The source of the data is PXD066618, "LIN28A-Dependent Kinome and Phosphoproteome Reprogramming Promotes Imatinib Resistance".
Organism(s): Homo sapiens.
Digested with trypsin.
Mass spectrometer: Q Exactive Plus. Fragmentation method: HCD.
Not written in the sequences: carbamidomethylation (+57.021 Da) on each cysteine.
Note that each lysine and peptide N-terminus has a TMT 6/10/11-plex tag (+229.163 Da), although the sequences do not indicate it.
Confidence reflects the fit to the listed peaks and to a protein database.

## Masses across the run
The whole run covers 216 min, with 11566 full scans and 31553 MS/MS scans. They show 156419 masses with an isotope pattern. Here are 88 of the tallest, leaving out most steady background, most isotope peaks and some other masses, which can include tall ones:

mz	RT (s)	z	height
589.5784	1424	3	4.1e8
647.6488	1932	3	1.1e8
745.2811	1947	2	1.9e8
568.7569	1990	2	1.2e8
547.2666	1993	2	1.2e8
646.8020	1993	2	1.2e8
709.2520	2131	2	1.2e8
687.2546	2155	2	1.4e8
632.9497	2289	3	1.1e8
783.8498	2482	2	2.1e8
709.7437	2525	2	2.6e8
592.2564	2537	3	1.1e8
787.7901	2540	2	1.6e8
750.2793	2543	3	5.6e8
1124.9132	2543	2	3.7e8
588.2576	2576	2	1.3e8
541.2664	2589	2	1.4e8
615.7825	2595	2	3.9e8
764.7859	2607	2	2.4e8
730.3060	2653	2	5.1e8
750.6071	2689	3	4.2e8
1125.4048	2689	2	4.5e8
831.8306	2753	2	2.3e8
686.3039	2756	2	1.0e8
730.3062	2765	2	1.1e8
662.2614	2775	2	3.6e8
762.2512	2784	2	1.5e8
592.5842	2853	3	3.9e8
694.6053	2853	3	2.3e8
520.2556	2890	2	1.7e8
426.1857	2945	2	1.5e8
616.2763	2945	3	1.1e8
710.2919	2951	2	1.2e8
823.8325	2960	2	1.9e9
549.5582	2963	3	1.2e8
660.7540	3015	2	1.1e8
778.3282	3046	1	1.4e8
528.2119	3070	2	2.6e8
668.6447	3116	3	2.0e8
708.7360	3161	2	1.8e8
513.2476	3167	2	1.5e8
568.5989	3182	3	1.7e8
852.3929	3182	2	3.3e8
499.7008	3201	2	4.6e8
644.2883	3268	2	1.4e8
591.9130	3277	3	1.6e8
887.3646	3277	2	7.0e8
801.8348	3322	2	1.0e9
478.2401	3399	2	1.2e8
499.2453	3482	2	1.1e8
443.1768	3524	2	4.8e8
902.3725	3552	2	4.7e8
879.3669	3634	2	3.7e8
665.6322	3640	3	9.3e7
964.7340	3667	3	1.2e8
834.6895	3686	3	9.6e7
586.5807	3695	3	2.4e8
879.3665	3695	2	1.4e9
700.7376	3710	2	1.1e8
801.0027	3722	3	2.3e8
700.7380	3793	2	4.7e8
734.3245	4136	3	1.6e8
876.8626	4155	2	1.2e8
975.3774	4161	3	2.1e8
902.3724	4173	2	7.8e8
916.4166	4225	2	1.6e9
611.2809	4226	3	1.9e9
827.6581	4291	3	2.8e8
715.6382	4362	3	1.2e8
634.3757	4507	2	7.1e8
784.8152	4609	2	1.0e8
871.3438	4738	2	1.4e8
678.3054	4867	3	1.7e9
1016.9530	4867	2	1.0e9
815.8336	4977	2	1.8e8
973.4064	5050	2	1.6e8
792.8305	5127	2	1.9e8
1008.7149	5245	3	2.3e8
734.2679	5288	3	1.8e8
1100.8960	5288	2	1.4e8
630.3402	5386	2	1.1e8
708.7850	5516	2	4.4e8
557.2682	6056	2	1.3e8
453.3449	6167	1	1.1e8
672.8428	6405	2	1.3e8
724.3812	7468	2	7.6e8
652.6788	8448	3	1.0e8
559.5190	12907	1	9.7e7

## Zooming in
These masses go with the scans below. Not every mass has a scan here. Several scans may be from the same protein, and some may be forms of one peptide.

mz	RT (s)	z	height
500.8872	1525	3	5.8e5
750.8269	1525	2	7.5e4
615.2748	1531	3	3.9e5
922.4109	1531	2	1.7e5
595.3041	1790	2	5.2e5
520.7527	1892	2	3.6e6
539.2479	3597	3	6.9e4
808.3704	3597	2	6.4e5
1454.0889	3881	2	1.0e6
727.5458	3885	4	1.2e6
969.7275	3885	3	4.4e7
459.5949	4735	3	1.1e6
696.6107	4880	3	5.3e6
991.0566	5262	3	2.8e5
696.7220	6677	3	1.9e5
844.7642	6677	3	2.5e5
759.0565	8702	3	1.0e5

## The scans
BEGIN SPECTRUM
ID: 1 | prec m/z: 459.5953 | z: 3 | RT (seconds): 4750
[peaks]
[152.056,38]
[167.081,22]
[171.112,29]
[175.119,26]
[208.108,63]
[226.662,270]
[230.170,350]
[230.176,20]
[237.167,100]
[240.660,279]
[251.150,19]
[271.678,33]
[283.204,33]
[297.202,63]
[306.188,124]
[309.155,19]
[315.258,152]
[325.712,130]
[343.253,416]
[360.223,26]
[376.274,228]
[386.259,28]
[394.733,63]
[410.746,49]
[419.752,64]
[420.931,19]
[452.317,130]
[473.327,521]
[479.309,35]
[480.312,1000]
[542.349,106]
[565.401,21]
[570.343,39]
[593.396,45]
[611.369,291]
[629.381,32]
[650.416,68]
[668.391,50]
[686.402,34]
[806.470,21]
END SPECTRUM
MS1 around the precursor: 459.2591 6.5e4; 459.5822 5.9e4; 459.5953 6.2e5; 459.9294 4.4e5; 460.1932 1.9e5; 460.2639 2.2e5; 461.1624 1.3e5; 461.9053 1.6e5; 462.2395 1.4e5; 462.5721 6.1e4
Annotation: 376.274: y1 +K, 473.327: y2 +P, 237.167: y2^2, 343.253: b1 +I, 480.312: b2 +H, 240.660: b2^2, 593.396: b3 +L, 297.202: b3^2, 650.416: b4 +G, 325.712: b4^2, 542.349: y3-98, 271.678: y3-98^2, 629.381: y4-98, 686.402: y5-98, 360.223: b5-18^2, 806.470: b6-98, 315.258: a1, 452.317: a2, 565.401: a3, 171.112: int(LG), 251.150: int(HL), 230.170: whole tag
Proposed sequence: IHLGSS(ph)PK 90% / IHLGS(ph)SPK 10%
The fragments leave the site open.
Protein: Kinetochore-associated protein DSN1 homolog (DSN1, Q9H410)

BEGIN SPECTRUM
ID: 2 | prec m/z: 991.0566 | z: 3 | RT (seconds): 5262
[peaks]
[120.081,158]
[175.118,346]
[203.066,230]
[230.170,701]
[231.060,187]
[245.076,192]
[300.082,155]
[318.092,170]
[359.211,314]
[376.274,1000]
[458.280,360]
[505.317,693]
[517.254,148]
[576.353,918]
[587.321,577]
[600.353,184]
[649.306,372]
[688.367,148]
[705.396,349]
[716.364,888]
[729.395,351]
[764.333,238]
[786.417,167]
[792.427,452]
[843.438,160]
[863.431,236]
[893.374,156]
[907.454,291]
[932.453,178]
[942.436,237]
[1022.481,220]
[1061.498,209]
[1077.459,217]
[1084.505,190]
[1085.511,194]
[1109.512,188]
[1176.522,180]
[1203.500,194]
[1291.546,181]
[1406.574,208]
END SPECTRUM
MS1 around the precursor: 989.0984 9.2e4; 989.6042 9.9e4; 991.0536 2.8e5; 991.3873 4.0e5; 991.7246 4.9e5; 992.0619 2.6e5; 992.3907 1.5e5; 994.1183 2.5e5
Annotation: 175.118: y1 +R, 649.306: y6, 764.333: y7 +D, 893.374: y8 +E, 1077.459: y10 +PS, 600.353: b3 +LQE, 729.395: b4 +E, 786.417: b5 +G, 843.438: b6 +G, 1203.500: y12-98, 1084.505: b9-98, 230.170: whole tag, 1085.511: b9-98 iso1
Proposed sequence: LQEEGGGS(ph)DEEETGS(ph)PSEDGMQSAR 80% / LQEEGGGSDEEET(ph)GS(ph)PSEDGMQSAR 10%
The fragments leave the site open.
Protein: Periodic tryptophan protein 1 homolog (PWP1, Q13610)

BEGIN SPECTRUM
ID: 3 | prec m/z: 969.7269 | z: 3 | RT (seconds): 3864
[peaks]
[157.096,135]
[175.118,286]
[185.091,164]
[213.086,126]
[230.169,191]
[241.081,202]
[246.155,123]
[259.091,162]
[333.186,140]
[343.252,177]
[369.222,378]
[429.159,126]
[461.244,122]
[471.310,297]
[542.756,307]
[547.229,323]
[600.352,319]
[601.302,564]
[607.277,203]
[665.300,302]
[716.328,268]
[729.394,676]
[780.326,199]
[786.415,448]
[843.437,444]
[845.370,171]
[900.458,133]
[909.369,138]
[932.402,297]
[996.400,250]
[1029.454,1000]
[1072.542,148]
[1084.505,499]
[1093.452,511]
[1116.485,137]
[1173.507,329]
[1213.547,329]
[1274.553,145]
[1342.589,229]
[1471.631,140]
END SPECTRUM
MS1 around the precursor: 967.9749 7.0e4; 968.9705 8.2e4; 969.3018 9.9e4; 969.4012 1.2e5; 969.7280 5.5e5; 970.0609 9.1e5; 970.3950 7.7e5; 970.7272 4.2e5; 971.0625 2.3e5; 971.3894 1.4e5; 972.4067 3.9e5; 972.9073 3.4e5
Annotation: 175.118: y1 +R, 246.155: y2 +A, 333.186: y3 +S, 461.244: y4 +Q, 665.300: y6 +GM(ox), 780.326: y7 +D, 909.369: y8 +E, 996.400: y9 +S, 1093.452: y10 +P, 547.229: y10^2, 343.252: b1 +L, 471.310: b2 +Q, 600.352: b3 +E, 729.394: b4 +E, 786.415: b5 +G, 843.437: b6 +G, 900.458: b7 +G, 601.302: y6-64, 716.328: y7-64, 845.370: y8-64, 932.402: y9-64, 1029.454: y10-64, 1116.485: y11-64, 1173.507: y12-64, 1274.553: y13-64, 1084.505: b9-98, 1213.547: b10-98, 1342.589: b11-98, 1471.631: b12-98, 157.096: int(SP-28), 185.091: int(SP), 241.081: int(EE-18), 259.091: int(EE), 429.159: int(PSED), 230.169: whole tag
Proposed sequence: LQEEGGGS(ph)DEEETGSPSEDGM(ox)QSAR 99%
Protein: Periodic tryptophan protein 1 homolog (PWP1, Q13610)

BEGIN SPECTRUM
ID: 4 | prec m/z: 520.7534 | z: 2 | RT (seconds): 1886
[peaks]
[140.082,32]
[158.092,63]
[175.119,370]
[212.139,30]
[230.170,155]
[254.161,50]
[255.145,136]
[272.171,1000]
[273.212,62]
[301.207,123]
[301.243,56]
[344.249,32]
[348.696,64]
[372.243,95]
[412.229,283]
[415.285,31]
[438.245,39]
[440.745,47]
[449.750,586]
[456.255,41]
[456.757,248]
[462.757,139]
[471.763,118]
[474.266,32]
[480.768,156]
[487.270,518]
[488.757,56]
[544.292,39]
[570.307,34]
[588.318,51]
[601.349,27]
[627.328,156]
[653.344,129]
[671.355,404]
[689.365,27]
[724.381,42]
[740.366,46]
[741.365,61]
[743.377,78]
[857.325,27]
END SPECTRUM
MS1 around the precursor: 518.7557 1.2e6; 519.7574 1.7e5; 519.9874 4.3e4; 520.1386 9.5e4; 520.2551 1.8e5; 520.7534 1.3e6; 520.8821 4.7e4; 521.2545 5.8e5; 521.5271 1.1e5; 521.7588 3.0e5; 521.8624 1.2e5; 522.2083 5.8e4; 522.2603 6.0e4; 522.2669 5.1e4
Annotation: 175.119: y1 +R, 272.171: y2 +P, 301.207: b1 +A, 372.243: b2 +A, 487.270: b3 +D, 588.318: b4 +T, 158.092: y1-17, 254.161: y2-18, 255.145: y2-17, 456.255: y4-98, 570.307: b4-18, 671.355: b5-98, 273.212: a1, 344.249: a2, 471.763: precursor-98^2, 230.170: whole tag
Proposed sequence: AADTT(ph)PR 99%
Protein: Nuclear envelope pore membrane protein POM 121 (POM121, Q96HA1) (or a close relative)

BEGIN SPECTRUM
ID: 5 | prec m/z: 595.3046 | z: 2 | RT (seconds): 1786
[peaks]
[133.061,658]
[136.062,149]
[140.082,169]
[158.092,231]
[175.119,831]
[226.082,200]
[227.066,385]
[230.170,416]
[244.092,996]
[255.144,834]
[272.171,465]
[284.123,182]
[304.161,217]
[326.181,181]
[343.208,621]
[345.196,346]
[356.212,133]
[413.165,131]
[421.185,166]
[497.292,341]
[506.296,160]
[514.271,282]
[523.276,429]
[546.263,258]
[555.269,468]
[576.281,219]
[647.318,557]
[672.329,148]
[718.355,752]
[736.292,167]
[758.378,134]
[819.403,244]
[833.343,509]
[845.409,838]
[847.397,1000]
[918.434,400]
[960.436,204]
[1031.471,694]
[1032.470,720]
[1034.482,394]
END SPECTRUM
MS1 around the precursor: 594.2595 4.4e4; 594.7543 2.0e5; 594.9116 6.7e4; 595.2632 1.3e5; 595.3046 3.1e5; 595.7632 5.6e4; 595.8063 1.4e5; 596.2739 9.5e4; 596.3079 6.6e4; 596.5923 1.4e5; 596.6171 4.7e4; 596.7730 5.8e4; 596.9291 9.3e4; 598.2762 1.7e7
Annotation: 175.119: y1 +R, 272.171: y2 +P, 343.208: y3 +A, 758.378: y8, 845.409: y9 +S, 345.196: b1 +D, 576.281: b4 +SGS, 647.318: b5 +A, 718.355: b6 +A, 847.397: b7 +E, 918.434: b8 +A, 158.092: y1-17, 255.144: y2-17, 326.181: y3-17, 819.403: a7, 230.170: whole tag
Proposed sequence: DSGSAAEAPR 99%
Protein: SR-related and CTD-associated factor 4 (SCAF4, O95104)

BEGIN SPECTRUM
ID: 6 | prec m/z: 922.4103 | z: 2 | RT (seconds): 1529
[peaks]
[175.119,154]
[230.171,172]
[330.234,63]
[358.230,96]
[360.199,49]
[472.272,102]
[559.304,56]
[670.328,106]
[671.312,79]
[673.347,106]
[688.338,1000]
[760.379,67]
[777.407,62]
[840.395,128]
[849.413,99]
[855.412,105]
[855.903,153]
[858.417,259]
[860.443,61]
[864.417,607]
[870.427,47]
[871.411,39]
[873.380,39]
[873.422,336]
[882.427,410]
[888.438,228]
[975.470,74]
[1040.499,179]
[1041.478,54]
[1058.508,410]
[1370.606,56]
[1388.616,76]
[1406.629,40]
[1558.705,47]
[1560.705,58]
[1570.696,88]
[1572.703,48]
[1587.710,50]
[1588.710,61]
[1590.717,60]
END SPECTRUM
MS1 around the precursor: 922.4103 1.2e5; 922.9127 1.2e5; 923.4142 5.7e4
Annotation: 175.119: y1 +R, 360.199: y3 +GQ, 688.338: y7, 358.230: b1 +Q, 472.272: b2 +N, 559.304: b3 +S, 673.347: b4 +N, 760.379: b5 +S, 888.438: b6 +Q, 975.470: b7 +S, 670.328: y7-18, 671.312: y7-17, 1388.616: y14-98, 870.427: b6-18, 871.411: b6-17, 1058.508: b8-98, 330.234: a1, 860.443: a6, 873.422: precursor-98^2, 230.171: whole tag
Proposed sequence: QNSNSQST(ph)PGSSGQR 98%
Protein: Nuclear envelope pore membrane protein POM 121 (POM121, Q96HA1) (or a close relative)

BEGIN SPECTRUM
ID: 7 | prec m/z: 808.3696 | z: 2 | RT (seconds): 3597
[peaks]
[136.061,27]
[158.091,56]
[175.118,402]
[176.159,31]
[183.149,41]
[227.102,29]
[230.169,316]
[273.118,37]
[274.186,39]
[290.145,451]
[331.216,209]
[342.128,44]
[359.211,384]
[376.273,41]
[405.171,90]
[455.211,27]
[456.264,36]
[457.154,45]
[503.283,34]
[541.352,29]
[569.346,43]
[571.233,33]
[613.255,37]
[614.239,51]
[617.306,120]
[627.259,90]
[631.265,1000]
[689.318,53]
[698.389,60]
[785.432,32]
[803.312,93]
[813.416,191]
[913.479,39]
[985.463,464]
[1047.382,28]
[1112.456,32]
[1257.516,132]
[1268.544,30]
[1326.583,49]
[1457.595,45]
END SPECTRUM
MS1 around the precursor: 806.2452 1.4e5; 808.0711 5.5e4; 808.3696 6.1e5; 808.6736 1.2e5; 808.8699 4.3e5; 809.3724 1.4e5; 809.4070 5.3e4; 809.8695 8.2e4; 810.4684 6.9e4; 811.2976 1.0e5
Annotation: 175.118: y1 +R, 290.145: y2 +D, 405.171: y3 +D, 631.265: y5 +PE, 803.312: y7 +GD, 1047.382: y9 +ED, 1257.516: y11 +PL, 359.211: b1 +E, 456.264: b2 +P, 569.346: b3 +L, 698.389: b4 +E, 813.416: b5 +D, 985.463: b7 +GD, 1326.583: b10 +PED, 158.091: y1-17, 273.118: y2-17, 613.255: y5-18, 614.239: y5-17, 331.216: a1, 541.352: a3, 227.102: int(PE), 342.128: int(DPE), 455.211: int(PLED), 457.154: int(DPED), 627.259: int(PLEDGD), 230.169: whole tag
Proposed sequence: EPLEDGDPEDDR 99%
Protein: Periodic tryptophan protein 1 homolog (PWP1, Q13610)

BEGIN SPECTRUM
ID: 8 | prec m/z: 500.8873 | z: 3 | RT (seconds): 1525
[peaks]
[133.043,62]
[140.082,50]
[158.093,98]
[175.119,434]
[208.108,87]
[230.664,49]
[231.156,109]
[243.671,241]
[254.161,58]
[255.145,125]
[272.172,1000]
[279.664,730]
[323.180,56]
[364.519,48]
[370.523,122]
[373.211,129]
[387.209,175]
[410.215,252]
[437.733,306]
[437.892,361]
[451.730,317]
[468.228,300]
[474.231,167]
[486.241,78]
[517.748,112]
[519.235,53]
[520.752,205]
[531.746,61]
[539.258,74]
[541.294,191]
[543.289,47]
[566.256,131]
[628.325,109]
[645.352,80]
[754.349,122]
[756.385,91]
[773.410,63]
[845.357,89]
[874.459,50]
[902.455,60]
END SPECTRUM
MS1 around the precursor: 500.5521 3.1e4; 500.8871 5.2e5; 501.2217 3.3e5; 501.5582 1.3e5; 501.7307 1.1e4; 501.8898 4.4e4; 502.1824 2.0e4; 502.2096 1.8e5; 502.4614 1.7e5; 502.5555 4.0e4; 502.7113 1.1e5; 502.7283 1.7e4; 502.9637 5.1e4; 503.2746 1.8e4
Annotation: 175.119: y1 +R, 272.172: y2 +P, 279.664: b3^2 +RGD, 645.352: b4 +S, 323.180: b4^2, 773.410: b5 +Q, 387.209: b5^2, 902.455: b6 +E, 451.730: b6^2, 531.746: b7^2 +C, 158.093: y1-17, 254.161: y2-18, 255.145: y2-17, 845.357: y7-98, 541.294: b3-17, 628.325: b4-17, 756.385: b5-17, 566.256: b8-98^2, 874.459: a6, 468.228: precursor-98^3, 133.043: immonium C(cam)
Proposed sequence: RGDSQECS(ph)PR 99%
Protein: Chromatin assembly factor 1 subunit A (CHAF1A, Q13111)

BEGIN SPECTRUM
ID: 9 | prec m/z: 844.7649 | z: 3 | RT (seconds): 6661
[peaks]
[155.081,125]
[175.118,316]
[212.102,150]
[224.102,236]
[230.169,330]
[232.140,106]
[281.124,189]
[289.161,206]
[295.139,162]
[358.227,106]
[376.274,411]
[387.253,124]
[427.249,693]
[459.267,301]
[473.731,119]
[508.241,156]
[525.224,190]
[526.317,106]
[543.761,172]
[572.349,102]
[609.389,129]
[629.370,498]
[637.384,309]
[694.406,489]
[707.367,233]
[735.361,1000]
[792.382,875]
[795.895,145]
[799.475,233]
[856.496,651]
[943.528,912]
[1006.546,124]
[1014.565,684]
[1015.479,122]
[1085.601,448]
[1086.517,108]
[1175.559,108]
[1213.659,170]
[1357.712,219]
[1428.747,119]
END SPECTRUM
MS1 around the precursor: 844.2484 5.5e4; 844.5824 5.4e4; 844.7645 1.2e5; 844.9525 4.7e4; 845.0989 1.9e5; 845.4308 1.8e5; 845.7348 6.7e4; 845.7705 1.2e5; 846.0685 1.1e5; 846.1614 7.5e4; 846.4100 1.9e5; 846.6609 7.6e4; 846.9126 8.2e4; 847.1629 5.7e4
Annotation: 175.118: y1 +R, 232.140: y2 +G, 289.161: y3 +G, 459.267: y5 +GL, 572.349: y6 +L, 629.370: y7 +G, 799.475: y9 +GL, 856.496: y10 +G, 943.528: y11 +S, 1014.565: y12 +A, 1085.601: y13 +A, 1213.659: y15 +GA, 1357.712: y17 +GS, 1428.747: y18 +A, 358.227: b2 +GA, 525.224: b3 +S(ph), 735.361: b5 +PL, 792.382: b6 +G, 1175.559: b11, 427.249: b3-98, 637.384: b5-98, 694.406: b6-98, 1015.479: b9-18, 1006.546: b10-98, 1086.517: b10-18, 707.367: a5, 155.081: int(GP), 212.102: int(GPG), 230.169: whole tag
Proposed sequence: GAS(ph)PLGPGSAAGSGAAASGGLGLGLGGR 99%
Protein: Myb/SANT-like DNA-binding domain-containing protein 2 (MSANTD2, Q6P1R3)

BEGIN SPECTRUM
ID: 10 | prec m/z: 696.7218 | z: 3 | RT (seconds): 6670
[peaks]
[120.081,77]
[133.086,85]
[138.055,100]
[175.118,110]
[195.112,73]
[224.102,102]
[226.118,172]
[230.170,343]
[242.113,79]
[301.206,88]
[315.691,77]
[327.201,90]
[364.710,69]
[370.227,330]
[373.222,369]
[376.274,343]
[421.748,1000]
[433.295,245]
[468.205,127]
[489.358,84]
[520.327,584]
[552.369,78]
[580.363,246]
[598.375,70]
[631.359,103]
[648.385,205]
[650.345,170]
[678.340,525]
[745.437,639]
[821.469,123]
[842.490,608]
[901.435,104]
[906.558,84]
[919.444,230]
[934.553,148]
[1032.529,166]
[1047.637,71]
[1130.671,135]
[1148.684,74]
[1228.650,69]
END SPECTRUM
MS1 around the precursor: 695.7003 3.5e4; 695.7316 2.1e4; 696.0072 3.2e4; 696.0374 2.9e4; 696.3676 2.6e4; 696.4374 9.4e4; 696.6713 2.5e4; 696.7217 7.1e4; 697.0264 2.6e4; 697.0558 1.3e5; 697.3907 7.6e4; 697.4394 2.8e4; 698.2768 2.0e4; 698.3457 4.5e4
Annotation: 376.274: y1 +K, 433.295: y2 +G, 520.327: y3 +S, 648.385: y4 +Q, 745.437: y5 +P, 373.222: y5^2, 842.490: y6 +P, 421.748: y6^2, 301.206: b1 +A, 468.205: b2 +S(ph), 678.340: b4 +PL, 919.444: b7 +PSG, 1032.529: b8 +L, 631.359: y4-17, 315.691: y4-18^2, 364.710: y5-17^2, 370.227: b2-98, 580.363: b4-98, 821.469: b7-98, 901.435: b7-18, 934.553: b8-98, 1047.637: b9-98, 1148.684: b10-98, 1228.650: b10-18, 650.345: a4, 195.112: int(PP), 224.102: int(PSG-18), 226.118: int(PQ), 242.113: int(PSG), 230.170: whole tag
Proposed sequence: AS(ph)PLPSGLLTPPQSGK 99%
Protein: G1/S-specific cyclin-E1 (CCNE1, P24864)

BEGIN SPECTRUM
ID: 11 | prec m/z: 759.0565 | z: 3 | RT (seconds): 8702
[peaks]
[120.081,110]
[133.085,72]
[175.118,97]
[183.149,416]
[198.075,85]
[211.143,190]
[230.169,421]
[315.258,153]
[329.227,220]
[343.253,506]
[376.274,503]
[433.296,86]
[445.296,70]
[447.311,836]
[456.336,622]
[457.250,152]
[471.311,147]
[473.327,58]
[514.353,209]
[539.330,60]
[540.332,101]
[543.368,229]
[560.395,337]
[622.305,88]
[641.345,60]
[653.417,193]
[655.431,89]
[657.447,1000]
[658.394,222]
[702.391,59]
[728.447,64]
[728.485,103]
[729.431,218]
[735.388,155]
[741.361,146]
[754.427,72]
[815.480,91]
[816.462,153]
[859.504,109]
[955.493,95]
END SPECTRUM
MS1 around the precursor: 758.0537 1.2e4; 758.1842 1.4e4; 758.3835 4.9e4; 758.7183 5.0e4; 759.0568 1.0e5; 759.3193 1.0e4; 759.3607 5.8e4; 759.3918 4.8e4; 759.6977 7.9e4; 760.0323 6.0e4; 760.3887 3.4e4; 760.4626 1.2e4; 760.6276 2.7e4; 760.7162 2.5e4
Annotation: nothing assigned
Proposed sequence: no peptide assigned

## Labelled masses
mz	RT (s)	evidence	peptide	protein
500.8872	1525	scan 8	RGDSQECS(ph)PR	CHAF1A
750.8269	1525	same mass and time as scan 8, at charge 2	RGDSQECS(ph)PR	CHAF1A
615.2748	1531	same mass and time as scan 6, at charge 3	QNSNSQST(ph)PGSSGQR	POM121 (or a close relative)
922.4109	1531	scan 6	QNSNSQST(ph)PGSSGQR	POM121 (or a close relative)
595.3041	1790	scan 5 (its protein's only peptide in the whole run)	DSGSAAEAPR	SCAF4 (rests on one peptide)
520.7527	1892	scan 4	AADTT(ph)PR	POM121 (or a close relative)
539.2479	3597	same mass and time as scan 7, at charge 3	EPLEDGDPEDDR	PWP1
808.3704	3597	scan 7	EPLEDGDPEDDR	PWP1
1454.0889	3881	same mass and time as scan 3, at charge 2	LQEEGGGS(ph)DEEETGSPSEDGM(ox)QSAR	PWP1
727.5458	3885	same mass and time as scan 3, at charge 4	LQEEGGGS(ph)DEEETGSPSEDGM(ox)QSAR	PWP1
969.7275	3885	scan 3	LQEEGGGS(ph)DEEETGSPSEDGM(ox)QSAR	PWP1
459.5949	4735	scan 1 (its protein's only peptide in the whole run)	IHLGSS(ph)PK (site uncertain)	DSN1 (rests on one peptide)
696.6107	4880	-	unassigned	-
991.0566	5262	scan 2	LQEEGGGS(ph)DEEETGS(ph)PSEDGMQSAR (site uncertain)	PWP1
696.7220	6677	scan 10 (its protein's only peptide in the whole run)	AS(ph)PLPSGLLTPPQSGK	CCNE1 (rests on one peptide)
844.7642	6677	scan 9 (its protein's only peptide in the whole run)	GAS(ph)PLGPGSAAGSGAAASGGLGLGLGGR	MSANTD2 (rests on one peptide)
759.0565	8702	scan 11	unassigned	-

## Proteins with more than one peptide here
- Scans 2, 3 and 7: 2 peptides of Periodic tryptophan protein 1 homolog (PWP1, Q13610). These scans cover residues 43-67 and 74-85 of its 501 residues.
- Scans 4 and 6: 2 peptides of Nuclear envelope pore membrane protein POM 121 (POM121, Q96HA1). These scans cover residues 481-487 and 490-504 of its 1249 residues. Each could also come from a close relative.